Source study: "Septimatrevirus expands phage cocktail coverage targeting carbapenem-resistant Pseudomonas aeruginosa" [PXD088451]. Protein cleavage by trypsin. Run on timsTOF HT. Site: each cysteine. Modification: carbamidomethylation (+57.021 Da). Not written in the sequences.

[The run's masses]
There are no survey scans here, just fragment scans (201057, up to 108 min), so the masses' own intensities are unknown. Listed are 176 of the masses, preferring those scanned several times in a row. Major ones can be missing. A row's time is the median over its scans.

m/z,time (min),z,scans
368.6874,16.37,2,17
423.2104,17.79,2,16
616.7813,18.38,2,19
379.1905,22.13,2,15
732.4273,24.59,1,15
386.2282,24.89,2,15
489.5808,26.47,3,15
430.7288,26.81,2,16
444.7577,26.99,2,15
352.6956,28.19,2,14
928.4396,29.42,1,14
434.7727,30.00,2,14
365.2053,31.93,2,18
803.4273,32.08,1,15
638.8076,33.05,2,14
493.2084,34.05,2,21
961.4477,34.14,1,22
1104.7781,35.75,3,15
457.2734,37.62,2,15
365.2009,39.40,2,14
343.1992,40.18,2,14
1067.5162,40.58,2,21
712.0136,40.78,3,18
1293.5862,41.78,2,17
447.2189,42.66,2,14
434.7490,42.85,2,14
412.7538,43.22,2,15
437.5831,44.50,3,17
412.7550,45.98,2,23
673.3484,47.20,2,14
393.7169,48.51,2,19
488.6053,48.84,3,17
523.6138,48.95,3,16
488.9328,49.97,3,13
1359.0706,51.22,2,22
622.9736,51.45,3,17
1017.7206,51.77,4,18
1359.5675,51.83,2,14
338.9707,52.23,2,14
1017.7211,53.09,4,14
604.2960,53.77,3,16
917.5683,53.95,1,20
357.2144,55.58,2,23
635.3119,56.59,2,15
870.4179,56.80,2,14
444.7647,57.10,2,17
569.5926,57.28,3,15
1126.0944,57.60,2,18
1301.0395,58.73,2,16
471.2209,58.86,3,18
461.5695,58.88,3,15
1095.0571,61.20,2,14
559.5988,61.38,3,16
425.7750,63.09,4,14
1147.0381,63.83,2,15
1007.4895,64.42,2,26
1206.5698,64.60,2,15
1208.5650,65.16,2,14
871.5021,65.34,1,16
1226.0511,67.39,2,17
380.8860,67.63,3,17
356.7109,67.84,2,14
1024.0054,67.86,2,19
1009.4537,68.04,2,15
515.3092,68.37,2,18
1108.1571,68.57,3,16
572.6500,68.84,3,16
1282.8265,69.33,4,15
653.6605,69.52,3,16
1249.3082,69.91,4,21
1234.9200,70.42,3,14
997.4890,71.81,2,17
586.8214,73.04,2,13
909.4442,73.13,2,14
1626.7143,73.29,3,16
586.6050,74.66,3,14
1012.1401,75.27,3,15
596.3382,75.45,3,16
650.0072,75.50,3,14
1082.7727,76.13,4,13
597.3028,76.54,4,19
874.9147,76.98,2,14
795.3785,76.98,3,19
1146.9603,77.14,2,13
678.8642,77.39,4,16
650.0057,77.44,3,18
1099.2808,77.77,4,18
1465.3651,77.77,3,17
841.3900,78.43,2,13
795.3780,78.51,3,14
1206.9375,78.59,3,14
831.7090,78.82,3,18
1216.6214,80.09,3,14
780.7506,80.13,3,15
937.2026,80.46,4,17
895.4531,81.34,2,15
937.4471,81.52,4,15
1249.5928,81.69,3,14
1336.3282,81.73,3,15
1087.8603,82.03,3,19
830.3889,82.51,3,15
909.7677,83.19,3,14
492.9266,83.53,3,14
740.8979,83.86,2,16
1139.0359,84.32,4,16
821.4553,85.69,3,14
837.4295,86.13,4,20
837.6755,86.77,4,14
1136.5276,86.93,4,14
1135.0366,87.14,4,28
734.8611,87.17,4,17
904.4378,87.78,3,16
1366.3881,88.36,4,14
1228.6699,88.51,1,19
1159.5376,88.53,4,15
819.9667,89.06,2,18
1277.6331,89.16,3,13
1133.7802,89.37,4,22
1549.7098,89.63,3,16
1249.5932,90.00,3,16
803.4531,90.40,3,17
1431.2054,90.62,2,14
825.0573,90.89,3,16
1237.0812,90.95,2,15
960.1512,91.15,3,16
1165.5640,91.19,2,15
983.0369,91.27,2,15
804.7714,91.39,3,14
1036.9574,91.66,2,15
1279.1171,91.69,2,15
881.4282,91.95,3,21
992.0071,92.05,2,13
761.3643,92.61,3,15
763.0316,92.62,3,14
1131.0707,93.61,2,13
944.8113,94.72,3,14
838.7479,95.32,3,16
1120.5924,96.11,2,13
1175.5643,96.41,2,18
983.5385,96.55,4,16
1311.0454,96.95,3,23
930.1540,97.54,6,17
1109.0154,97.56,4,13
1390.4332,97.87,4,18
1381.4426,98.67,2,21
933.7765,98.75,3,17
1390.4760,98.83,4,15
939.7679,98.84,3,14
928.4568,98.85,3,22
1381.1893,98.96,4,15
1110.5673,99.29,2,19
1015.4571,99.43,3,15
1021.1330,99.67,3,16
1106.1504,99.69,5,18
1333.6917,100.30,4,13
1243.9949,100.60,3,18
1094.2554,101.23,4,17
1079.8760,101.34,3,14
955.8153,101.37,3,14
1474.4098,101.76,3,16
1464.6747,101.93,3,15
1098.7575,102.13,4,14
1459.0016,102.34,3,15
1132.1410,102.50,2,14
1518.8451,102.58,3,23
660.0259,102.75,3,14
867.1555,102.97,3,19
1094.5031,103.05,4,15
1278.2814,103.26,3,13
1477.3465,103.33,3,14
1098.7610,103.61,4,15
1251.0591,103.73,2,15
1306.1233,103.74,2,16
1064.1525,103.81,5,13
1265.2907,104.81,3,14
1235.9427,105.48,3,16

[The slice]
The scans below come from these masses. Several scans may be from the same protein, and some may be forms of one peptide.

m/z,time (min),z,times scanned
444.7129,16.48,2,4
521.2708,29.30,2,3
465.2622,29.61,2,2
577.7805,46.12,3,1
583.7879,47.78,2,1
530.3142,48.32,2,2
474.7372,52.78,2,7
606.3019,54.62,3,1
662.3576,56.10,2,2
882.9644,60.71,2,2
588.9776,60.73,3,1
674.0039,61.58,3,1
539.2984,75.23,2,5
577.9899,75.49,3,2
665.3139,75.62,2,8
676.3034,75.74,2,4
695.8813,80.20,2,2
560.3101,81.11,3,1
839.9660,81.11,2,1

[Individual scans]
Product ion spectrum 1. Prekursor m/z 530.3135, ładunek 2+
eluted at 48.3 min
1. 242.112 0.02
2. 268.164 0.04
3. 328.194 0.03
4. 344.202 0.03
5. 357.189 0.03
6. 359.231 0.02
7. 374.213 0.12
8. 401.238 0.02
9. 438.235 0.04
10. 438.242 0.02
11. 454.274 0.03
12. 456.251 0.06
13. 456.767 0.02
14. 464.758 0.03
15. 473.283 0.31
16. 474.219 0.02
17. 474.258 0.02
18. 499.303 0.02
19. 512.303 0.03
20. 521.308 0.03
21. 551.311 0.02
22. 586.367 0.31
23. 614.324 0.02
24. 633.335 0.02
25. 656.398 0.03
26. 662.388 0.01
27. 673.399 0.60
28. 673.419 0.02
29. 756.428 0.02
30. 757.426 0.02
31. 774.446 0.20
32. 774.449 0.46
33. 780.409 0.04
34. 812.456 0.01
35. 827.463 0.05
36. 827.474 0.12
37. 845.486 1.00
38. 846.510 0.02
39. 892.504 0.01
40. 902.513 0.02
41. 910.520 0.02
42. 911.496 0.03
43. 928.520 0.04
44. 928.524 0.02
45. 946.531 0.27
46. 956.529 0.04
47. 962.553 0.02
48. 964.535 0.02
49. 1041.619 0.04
Peak annotations: 374.21 (y(3)) | 473.28 (y(4)) | 586.37 (y(5)) | 673.40 (y(6)) | 774.45 (y(7)) | 845.49 (y(8)) | 946.53 (y(9)) | 474.26 (b(5)) | 357.19 (y(3)-NH3) | 328.19 (y(6)-H2O 2+) | 757.43 (y(7)-NH3) | 827.47 (y(8)-H2O) | 928.52 (y(9)-H2O) | 268.16 (b(3)-H2O) | 521.31 (prec-H2O 2+) | 401.24 (int(TSLV))
Proposed sequence: LTATSLVAQR, probability 0.99

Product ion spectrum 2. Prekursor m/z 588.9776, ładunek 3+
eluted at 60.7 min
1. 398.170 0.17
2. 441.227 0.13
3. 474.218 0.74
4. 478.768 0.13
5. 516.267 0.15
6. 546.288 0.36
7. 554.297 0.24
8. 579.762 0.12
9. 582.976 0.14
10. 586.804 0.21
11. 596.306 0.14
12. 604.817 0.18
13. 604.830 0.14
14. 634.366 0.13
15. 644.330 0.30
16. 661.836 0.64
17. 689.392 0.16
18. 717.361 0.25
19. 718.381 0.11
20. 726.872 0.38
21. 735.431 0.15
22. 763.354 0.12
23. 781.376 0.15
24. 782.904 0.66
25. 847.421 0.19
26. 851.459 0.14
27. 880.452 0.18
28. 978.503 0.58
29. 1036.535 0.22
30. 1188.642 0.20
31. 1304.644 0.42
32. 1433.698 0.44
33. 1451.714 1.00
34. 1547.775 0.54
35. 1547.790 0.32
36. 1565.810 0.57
Peak annotations: 474.22 (y(4)) | 644.33 (y(6)) | 781.38 (y(7)) | 880.45 (y(8)) | 1036.54 (y(10)) | 554.30 (y(11) 2+) | 604.82 (y(12) 2+) | 661.84 (y(13) 2+) | 1451.71 (y(14)) | 782.90 (y(15) 2+) | 596.31 (y(12)-NH3 2+) | 1304.64 (y(13)-H2O) | 1433.70 (y(14)-H2O) | 717.36 (y(14)-H2O 2+) | 1547.78 (y(15)-NH3) | 582.98 (prec-H2O 3+)
Proposed sequence: SLLENTAGVVHGIPDKD, probability 0.99

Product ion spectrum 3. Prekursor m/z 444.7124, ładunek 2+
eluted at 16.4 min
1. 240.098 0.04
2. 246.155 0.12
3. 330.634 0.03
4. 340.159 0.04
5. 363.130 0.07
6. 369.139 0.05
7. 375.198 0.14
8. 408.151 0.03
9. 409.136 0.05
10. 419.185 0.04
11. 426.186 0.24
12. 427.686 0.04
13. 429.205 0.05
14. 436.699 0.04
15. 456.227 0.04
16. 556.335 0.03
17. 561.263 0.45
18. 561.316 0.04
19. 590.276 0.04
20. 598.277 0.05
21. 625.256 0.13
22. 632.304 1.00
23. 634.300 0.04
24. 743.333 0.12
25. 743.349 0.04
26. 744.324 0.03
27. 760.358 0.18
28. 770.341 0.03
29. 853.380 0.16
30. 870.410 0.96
Peak annotations: 246.16 (y(2)) | 375.20 (y(3)) | 561.26 (y(5)) | 632.30 (y(6)) | 760.36 (y(7)) | 429.21 (y(4)-NH3) | 743.33 (y(7)-NH3) | 240.10 (b(2)-NH3) | 625.26 (b(6)-H2O)
Proposed sequence: QQADAEAR, probability 0.99

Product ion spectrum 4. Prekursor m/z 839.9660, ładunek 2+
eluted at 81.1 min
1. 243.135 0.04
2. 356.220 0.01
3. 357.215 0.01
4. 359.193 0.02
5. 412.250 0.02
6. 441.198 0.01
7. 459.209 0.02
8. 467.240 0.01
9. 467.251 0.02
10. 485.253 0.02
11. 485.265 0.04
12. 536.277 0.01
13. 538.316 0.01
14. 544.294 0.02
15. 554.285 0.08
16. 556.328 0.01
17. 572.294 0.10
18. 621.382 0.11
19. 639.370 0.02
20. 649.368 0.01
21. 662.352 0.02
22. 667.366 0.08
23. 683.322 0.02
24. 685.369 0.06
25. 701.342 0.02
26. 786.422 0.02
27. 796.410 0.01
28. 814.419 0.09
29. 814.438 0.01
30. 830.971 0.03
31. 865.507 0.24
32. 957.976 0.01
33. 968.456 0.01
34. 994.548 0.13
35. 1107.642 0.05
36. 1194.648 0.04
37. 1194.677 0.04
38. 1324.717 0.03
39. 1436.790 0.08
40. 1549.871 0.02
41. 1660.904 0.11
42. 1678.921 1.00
Peak annotations: 621.38 (y(5)) | 865.51 (y(7)) | 994.55 (y(8)) | 1107.64 (y(9)) | 1194.68 (y(10)) | 662.35 (y(11) 2+) | 1436.79 (y(12)) | 1549.87 (y(13)) | 243.14 (b(2)) | 356.22 (b(3)) | 485.27 (b(4)) | 572.29 (b(5)) | 685.37 (b(6)) | 814.42 (b(7)) | 467.25 (b(4)-H2O) | 554.29 (b(5)-H2O) | 667.37 (b(6)-H2O) | 796.41 (b(7)-H2O) | 786.42 (a(7)) | 830.97 (prec-H2O 2+) | 1678.92 (prec) | 459.21 (int(ESLE))
Proposed sequence: EILESLEPFPLHVR, probability 0.99

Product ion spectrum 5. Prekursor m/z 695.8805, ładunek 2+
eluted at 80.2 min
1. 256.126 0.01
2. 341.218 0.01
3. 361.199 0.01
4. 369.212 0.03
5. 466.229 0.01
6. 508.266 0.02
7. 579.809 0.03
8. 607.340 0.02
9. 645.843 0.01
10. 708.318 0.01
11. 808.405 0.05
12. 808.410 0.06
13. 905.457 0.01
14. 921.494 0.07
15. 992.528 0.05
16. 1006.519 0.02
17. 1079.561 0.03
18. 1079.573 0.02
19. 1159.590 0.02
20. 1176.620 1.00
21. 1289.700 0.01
Peak annotations: 361.20 (y(2)) | 508.27 (y(3)) | 607.34 (y(4)) | 808.41 (y(6)) | 921.49 (y(7)) | 992.53 (y(8)) | 1079.56 (y(9)) | 1176.62 (y(10)) | 1289.70 (y(11)) | 1159.59 (y(10)-NH3) | 579.81 (y(10)-H2O 2+) | 369.21 (int(IPSA))
Proposed sequence: TIPSAINSVFWR, probability 0.99

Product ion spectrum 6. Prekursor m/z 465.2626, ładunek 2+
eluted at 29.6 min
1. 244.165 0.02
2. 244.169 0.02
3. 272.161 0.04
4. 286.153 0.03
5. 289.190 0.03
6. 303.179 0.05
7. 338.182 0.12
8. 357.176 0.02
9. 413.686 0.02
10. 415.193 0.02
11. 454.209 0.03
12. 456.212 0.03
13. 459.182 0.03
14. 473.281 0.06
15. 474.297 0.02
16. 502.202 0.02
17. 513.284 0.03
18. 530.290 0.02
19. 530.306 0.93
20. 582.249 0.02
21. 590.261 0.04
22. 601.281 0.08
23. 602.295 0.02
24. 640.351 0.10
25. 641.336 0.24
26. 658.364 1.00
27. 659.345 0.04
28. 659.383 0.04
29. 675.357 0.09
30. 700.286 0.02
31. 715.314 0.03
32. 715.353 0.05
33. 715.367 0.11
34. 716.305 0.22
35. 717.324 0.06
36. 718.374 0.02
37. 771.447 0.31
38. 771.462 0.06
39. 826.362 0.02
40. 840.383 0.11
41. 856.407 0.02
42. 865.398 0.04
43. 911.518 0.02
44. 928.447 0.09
Peak annotations: 303.18 (y(2)) | 473.28 (y(4)) | 530.31 (y(5)) | 658.36 (y(6)) | 771.45 (y(7)) | 272.16 (b(3)) | 286.15 (y(2)-NH3) | 513.28 (y(5)-NH3) | 641.34 (y(6)-NH3) | 244.17 (a(3))
Proposed sequence: SAIQGGIQR, probability 0.99

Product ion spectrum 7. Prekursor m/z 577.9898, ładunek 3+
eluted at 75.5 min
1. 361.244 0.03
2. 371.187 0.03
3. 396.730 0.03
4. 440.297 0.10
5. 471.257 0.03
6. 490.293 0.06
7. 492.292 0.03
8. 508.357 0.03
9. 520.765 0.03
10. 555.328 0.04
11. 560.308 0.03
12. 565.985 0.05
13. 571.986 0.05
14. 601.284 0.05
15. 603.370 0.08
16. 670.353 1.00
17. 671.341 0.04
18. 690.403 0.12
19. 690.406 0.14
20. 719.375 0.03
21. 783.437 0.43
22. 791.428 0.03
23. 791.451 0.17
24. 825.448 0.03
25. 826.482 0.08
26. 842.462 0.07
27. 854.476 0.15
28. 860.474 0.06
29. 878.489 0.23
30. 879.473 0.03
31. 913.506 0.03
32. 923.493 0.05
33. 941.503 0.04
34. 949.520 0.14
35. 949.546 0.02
Peak annotations: 361.24 (y(3)) | 490.29 (y(4)) | 603.37 (y(5)) | 690.40 (y(6)) | 791.45 (y(7)) | 878.49 (y(8)) | 949.52 (y(9)) | 440.30 (b(4)) | 555.33 (b(5)) | 670.35 (b(6)) | 783.44 (b(7)) | 854.48 (b(8)) | 941.50 (b(9)) | 471.26 (b(9) 2+) | 860.47 (y(8)-H2O) | 923.49 (b(9)-H2O) | 826.48 (a(8)) | 913.51 (a(9)) | 571.99 (prec-H2O 3+)
Proposed sequence: RLGLDDLASTSLETLK, probability 0.99

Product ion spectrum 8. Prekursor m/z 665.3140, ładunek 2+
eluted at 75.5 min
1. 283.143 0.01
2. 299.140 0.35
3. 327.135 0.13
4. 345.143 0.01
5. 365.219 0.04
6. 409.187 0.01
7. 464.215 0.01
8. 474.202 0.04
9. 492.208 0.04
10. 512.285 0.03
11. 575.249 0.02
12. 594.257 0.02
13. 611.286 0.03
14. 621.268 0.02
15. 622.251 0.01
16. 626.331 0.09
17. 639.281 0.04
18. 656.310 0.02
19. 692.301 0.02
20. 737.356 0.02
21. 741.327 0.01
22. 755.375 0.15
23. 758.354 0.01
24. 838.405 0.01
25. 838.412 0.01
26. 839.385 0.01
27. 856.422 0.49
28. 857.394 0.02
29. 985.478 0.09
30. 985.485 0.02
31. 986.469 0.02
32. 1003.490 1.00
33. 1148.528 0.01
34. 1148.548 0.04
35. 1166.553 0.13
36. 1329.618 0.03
Peak annotations: 365.22 (y(3)) | 512.29 (y(4)) | 626.33 (y(5)) | 755.38 (y(6)) | 856.42 (y(7)) | 1003.49 (y(8)) | 1166.55 (y(9)) | 327.14 (b(2)) | 474.20 (b(3)) | 575.25 (b(4)) | 737.36 (y(6)-H2O) | 838.41 (y(7)-H2O) | 985.48 (y(8)-H2O) | 986.47 (y(8)-NH3) | 1148.55 (y(9)-H2O) | 299.14 (a(2)) | 656.31 (prec-H2O 2+) | 1329.62 (prec) | 345.14 (int(TEN)) | 409.19 (int(NFF)) | 492.21 (int(FTEN))
Proposed sequence: YYFTENFFAK, probability 0.99

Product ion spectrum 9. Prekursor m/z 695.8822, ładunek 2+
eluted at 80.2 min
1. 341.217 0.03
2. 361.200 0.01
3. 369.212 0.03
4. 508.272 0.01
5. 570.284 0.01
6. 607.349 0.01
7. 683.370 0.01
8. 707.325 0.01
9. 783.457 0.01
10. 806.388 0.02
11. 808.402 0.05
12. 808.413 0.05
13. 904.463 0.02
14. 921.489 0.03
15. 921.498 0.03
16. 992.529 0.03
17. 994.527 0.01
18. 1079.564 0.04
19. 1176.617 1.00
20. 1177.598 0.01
Same precursor as scan 5 and at about the same time. Recurring here: scan 5's y(2), y(3), y(6), y(7), y(8), y(9) and y(10).
Peak annotations: 361.20 (y(2)) | 508.27 (y(3)) | 808.41 (y(6)) | 921.50 (y(7)) | 992.53 (y(8)) | 1079.56 (y(9)) | 1176.62 (y(10)) | 904.46 (y(7)-NH3) | 369.21 (int(IPSA))
Proposed sequence: TIPSAINSVFWR, probability 0.99

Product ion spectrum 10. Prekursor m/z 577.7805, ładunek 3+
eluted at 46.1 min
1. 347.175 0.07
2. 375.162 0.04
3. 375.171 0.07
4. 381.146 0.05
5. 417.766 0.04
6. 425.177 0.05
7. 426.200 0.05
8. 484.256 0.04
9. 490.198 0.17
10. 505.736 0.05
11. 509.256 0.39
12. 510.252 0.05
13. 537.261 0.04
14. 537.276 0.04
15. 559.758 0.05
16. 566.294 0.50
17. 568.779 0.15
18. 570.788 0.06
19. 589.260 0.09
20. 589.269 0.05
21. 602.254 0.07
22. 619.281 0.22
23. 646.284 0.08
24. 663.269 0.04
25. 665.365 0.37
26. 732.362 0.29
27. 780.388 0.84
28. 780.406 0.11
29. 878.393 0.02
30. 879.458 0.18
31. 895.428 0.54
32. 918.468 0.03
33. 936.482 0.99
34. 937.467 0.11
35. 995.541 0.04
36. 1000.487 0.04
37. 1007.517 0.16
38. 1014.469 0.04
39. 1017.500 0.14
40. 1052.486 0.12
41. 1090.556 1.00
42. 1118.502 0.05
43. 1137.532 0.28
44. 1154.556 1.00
Peak annotations: none
Proposed sequence: no peptide assigned
Several fragments fit a peptide of similar m/z: M[Oxidation]AGVDVGSFQK/2 at m/z 577.78, with 375.17 (b(4)) | 490.20 (b(5)) | 566.29 (y(5)) | 589.27 (b(6)) | 646.28 (b(7)) | 665.37 (y(6)) | 780.39 (y(7)) | 879.46 (y(8)) | 936.48 (y(9)) | 1007.52 (y(10))

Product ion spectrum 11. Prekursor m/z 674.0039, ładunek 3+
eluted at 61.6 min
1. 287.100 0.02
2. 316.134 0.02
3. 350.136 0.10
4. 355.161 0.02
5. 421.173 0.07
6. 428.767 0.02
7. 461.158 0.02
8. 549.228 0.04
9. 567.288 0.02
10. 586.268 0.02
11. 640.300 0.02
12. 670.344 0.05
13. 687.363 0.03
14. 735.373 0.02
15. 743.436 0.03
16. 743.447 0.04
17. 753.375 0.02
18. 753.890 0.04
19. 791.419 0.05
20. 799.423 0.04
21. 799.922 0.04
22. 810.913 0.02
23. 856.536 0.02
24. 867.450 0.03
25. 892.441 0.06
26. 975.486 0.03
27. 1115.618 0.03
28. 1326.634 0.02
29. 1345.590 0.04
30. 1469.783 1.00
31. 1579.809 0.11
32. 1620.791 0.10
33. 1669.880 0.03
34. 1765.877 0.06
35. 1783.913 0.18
Peak annotations: 743.44 (y(6)) | 856.54 (y(7)) | 428.77 (y(7) 2+) | 1115.62 (y(9)) | 1469.78 (y(13)) | 799.42 (y(14) 2+) | 1783.91 (y(16)) | 892.44 (y(16) 2+) | 350.14 (b(3)) | 421.17 (b(4)) | 549.23 (b(5)) | 1579.81 (y(14)-H2O) | 1765.88 (y(16)-H2O) | 355.16 (int(PGEA)) | 799.92 (y(14) 2+ M+1)
Proposed sequence: SFDAQPGEACVLTLRPEK as its M+2 isotope, probability 0.90

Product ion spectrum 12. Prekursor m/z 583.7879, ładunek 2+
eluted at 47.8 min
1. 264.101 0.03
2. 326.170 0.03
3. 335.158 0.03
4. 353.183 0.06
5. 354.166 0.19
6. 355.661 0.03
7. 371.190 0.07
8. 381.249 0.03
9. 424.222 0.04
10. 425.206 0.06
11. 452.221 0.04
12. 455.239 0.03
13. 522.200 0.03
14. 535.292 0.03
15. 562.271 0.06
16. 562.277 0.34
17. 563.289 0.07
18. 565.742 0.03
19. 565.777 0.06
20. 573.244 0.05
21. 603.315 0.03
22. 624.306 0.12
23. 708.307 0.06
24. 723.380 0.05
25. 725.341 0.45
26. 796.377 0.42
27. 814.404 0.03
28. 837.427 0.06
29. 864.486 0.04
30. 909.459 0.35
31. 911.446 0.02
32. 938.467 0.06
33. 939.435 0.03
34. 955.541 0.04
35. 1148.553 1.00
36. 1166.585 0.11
Peak annotations: 562.28 (y(4)) | 725.34 (y(5)) | 796.38 (y(6)) | 909.46 (y(7)) | 455.24 (y(7) 2+) | 371.19 (b(3)) | 708.31 (y(5)-NH3) | 353.18 (b(3)-H2O) | 354.17 (b(3)-NH3) | 424.22 (b(4)-H2O) | 425.21 (b(4)-NH3) | 814.40 (b(7)-H2O)
Proposed sequence: QELAYNLCR, probability 0.90

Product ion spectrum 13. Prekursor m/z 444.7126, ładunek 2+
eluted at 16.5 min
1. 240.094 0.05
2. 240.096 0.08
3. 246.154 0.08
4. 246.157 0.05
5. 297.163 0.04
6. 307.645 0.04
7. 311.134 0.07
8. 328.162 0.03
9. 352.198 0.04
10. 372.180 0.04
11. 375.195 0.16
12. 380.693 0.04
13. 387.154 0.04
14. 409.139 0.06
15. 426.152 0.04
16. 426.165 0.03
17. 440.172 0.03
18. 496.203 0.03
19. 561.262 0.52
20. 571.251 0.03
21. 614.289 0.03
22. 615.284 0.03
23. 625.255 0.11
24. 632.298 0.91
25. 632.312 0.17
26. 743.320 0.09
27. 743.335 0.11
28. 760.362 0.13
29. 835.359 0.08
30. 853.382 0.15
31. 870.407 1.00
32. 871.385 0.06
Same precursor as scan 3 and at about the same time. Recurring here: that scan's y(2), y(3), y(5), y(6) and y(7).
Peak annotations: 246.16 (y(2)) | 375.20 (y(3)) | 561.26 (y(5)) | 632.30 (y(6)) | 760.36 (y(7)) | 328.16 (b(3)) | 614.29 (y(6)-H2O) | 615.28 (y(6)-NH3) | 307.65 (y(6)-H2O 2+) | 743.34 (y(7)-NH3) | 240.10 (b(2)-NH3) | 311.13 (b(3)-NH3) | 426.17 (b(4)-NH3) | 625.26 (b(6)-H2O) | 387.15 (int(ADAE))
Proposed sequence: QQADAEAR, probability 0.99

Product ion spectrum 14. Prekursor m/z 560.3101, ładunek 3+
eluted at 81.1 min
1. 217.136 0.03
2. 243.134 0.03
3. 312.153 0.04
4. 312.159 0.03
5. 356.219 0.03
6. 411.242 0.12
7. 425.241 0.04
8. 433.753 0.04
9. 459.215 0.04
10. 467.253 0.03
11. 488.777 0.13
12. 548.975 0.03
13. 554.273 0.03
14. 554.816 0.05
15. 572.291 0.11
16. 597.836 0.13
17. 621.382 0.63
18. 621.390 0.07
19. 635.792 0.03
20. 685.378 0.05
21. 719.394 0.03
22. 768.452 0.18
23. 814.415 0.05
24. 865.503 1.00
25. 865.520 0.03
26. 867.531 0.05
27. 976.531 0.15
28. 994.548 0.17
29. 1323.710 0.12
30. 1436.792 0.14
Same neutral mass as scan 4, at another charge and at about the same time. The peaks in common include that scan's b(3), b(5), b(6), b(7), y(5), y(7), y(8) and y(12).
Peak annotations: 621.38 (y(5)) | 768.45 (y(6)) | 865.50 (y(7)) | 994.55 (y(8)) | 597.84 (y(10) 2+) | 1323.71 (y(11)) | 1436.79 (y(12)) | 243.13 (b(2)) | 356.22 (b(3)) | 572.29 (b(5)) | 685.38 (b(6)) | 814.42 (b(7)) | 976.53 (y(8)-H2O) | 488.78 (y(8)-H2O 2+) | 467.25 (b(4)-H2O)
Proposed sequence: EILESLEPFPLHVR, probability 0.99

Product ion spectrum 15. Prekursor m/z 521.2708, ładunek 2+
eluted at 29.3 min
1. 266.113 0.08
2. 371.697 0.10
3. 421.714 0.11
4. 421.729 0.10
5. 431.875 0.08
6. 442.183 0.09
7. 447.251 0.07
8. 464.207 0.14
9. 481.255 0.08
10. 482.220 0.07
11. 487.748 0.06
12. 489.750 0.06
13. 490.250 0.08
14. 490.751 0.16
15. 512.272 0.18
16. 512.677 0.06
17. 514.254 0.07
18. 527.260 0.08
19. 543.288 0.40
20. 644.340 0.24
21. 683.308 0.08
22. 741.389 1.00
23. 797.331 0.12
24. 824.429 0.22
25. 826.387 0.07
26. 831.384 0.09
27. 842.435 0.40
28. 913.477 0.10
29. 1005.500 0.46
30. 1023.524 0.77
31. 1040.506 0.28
Peak annotations: 543.29 (y(5)) | 644.34 (y(6)) | 741.39 (y(7)) | 842.44 (y(8)) | 421.73 (y(8) 2+) | 913.48 (y(9)) | 824.43 (y(8)-H2O) | 482.22 (b(5)-NH3) | 512.27 (prec-H2O 2+)
Proposed sequence: QATPTPDGVR, probability 0.99

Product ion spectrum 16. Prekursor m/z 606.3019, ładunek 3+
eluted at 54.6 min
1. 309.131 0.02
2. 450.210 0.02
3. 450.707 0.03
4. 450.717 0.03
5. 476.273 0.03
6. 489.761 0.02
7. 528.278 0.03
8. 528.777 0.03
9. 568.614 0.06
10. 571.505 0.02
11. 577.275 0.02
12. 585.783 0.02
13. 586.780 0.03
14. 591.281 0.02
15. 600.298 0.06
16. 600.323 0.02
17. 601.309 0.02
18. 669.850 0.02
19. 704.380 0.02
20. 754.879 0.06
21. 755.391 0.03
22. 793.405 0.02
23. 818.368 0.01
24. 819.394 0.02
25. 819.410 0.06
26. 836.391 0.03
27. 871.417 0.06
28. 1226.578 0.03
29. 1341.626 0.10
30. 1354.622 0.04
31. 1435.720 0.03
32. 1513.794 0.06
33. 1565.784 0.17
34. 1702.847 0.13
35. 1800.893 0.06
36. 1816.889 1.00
Peak annotations: 476.27 (y(4)) | 704.38 (y(6)) | 819.41 (y(7)) | 528.28 (y(9) 2+) | 585.78 (y(10) 2+) | 754.88 (y(13) 2+) | 1565.78 (y(14)) | 1702.85 (y(15)) | 309.13 (b(4)) | 450.21 (b(9) 2+) | 1226.58 (b(12)) | 1341.63 (b(13)) | 577.28 (y(10)-NH3 2+) | 871.42 (y(16)-H2O 2+) | 600.30 (prec-H2O 3+) | 1816.89 (prec) | 528.78 (y(9) 2+ M+1)
Proposed sequence: GGHGPQLDHVDIDLTDK, probability 0.99

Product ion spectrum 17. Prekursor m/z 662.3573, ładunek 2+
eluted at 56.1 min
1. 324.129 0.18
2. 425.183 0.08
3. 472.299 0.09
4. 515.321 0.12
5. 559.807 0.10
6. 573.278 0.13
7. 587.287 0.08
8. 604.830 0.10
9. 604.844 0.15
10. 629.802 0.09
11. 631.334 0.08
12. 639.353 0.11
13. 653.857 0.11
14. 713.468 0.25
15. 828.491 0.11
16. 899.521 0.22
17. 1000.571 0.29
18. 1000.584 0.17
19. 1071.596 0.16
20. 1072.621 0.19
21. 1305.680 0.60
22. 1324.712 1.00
Peak annotations: 515.32 (y(5)) | 713.47 (y(7)) | 828.49 (y(8)) | 899.52 (y(9)) | 1000.58 (y(10)) | 1071.60 (y(11)) | 604.84 (y(12) 2+) | 324.13 (b(3)) | 425.18 (b(4))
Proposed sequence: DHATADVVGLGLR, probability 0.99

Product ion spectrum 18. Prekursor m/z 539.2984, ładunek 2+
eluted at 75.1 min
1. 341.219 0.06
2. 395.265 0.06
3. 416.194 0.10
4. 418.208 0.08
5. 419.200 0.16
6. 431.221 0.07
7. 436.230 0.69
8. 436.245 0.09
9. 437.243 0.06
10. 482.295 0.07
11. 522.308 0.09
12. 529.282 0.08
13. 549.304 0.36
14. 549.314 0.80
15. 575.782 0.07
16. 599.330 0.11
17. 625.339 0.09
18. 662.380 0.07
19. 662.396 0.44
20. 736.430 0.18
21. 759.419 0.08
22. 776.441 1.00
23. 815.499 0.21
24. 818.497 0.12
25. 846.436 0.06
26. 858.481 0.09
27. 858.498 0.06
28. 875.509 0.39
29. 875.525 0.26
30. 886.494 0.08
Peak annotations: 436.23 (y(4)) | 549.31 (y(5)) | 662.40 (y(6)) | 776.44 (y(7)) | 875.51 (y(8)) | 416.19 (b(4)) | 529.28 (b(5)) | 419.20 (y(4)-NH3) | 759.42 (y(7)-NH3) | 858.48 (y(8)-NH3) | 625.34 (b(6)-NH3) | 341.22 (int(NLI))
Proposed sequence: AMVNLIFGGR, probability 0.99

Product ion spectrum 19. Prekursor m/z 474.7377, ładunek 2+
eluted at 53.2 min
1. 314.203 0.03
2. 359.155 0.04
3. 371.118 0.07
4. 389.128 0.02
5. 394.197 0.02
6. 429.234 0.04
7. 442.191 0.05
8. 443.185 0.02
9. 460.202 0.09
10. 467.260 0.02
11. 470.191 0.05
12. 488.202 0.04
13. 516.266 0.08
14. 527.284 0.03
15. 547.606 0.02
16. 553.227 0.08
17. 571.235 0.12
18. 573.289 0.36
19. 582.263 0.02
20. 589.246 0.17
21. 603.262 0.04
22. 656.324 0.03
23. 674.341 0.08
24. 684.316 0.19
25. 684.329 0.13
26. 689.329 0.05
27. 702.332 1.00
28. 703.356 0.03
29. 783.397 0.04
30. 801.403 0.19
Peak annotations: none
Proposed sequence: no peptide assigned

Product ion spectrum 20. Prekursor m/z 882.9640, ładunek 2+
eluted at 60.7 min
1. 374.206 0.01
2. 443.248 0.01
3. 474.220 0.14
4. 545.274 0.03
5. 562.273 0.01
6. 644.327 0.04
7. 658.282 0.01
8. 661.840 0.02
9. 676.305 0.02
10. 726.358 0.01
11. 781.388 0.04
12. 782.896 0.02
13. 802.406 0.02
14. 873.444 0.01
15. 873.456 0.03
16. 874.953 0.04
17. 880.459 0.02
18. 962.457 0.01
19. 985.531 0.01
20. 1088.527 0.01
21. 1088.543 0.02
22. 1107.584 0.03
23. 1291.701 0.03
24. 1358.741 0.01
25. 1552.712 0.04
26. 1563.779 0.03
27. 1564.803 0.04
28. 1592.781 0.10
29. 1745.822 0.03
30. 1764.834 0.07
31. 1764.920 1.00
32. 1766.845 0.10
Same neutral mass as scan 2, in a different charge state and at about the same time. Recurring here: that scan's y(4), y(6), y(7), y(8), y(13) 2+ and y(15) 2+.
Peak annotations: 474.22 (y(4)) | 644.33 (y(6)) | 781.39 (y(7)) | 880.46 (y(8)) | 1107.58 (y(11)) | 661.84 (y(13) 2+) | 726.36 (y(14) 2+) | 1564.80 (y(15)) | 782.90 (y(15) 2+) | 443.25 (b(4)) | 1291.70 (b(13)) | 1764.92 (prec)
Proposed sequence: SLLENTAGVVHGIPDKD, probability 0.99

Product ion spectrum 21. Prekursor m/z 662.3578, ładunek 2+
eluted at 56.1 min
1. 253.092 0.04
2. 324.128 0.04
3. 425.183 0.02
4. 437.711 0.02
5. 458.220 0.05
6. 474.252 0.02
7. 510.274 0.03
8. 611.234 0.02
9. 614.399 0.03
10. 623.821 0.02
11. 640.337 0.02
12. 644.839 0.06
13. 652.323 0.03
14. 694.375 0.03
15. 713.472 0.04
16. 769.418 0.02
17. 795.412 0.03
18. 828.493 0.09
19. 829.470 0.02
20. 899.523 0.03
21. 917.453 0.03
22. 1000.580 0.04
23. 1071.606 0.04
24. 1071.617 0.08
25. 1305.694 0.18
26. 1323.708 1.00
The same precursor as scan 17 and at about the same time. The peaks in common include scan 17's b(3), b(4), y(7), y(8), y(9), y(10) and y(11).
Peak annotations: 614.40 (y(6)) | 713.47 (y(7)) | 828.49 (y(8)) | 899.52 (y(9)) | 1000.58 (y(10)) | 1071.62 (y(11)) | 253.09 (b(2)) | 324.13 (b(3)) | 425.18 (b(4)) | 611.23 (b(6)) | 1323.71 (prec)
Proposed sequence: DHATADVVGLGLR, probability 0.99

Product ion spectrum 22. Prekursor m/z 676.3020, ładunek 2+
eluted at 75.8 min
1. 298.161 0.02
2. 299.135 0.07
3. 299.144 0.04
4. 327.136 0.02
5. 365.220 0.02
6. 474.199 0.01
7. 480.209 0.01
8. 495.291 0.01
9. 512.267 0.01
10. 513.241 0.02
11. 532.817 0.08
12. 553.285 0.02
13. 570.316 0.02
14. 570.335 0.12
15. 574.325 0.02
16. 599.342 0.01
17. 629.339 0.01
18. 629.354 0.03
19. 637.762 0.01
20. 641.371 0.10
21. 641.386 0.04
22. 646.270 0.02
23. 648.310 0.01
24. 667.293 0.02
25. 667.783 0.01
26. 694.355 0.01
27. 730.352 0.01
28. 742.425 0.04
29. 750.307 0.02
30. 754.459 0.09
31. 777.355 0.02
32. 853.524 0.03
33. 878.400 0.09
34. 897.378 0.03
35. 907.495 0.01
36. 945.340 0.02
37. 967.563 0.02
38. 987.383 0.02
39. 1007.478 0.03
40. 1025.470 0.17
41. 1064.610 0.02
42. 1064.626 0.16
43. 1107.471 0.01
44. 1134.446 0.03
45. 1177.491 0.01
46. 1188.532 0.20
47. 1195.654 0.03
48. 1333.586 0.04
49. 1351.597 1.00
Against scan 8, this peptide measures about 21.98 Da heavier. Shared peaks include scan 8's b(2), b(3) and y(3). Shifted by that mass: that scan's y(6) to 777.36, y(7) to 878.40, y(8) to 1025.47, y(9) to 1188.53.
Peak annotations: 365.22 (y(3)) | 777.36 (y(6)) | 878.40 (y(7)) | 1025.47 (y(8)) | 513.24 (y(8) 2+) | 1188.53 (y(9)) | 327.14 (b(2)) | 474.20 (b(3)) | 987.38 (b(7)) | 1134.45 (b(8)) | 1007.48 (y(8)-H2O) | 299.14 (a(2)) | 667.29 (prec-H2O 2+) | 667.78 (prec-NH3 2+) | 1351.60 (prec)
Proposed sequence: YYFTENFFAK plus a sodium ion in place of a proton (+21.982 Da), site not determined, probability 0.90

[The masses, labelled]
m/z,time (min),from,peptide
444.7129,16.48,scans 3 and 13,QQADAEAR
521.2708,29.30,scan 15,QATPTPDGVR
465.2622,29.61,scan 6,SAIQGGIQR
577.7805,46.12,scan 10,unknown
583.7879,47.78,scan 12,QELAYNLCR
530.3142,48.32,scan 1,LTATSLVAQR
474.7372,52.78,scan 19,unknown
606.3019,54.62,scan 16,GGHGPQLDHVDIDLTDK
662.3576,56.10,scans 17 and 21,DHATADVVGLGLR
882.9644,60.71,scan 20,SLLENTAGVVHGIPDKD
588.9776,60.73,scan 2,SLLENTAGVVHGIPDKD
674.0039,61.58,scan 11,SFDAQPGEACVLTLRPEK as its M+2 isotope
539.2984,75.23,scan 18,AMVNLIFGGR
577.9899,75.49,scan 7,RLGLDDLASTSLETLK
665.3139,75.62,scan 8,YYFTENFFAK
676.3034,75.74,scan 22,"YYFTENFFAK and a sodium ion in place of a proton (+21.982 Da), position not fixed by the fragments"
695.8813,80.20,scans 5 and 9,TIPSAINSVFWR
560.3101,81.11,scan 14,EILESLEPFPLHVR
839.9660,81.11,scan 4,EILESLEPFPLHVR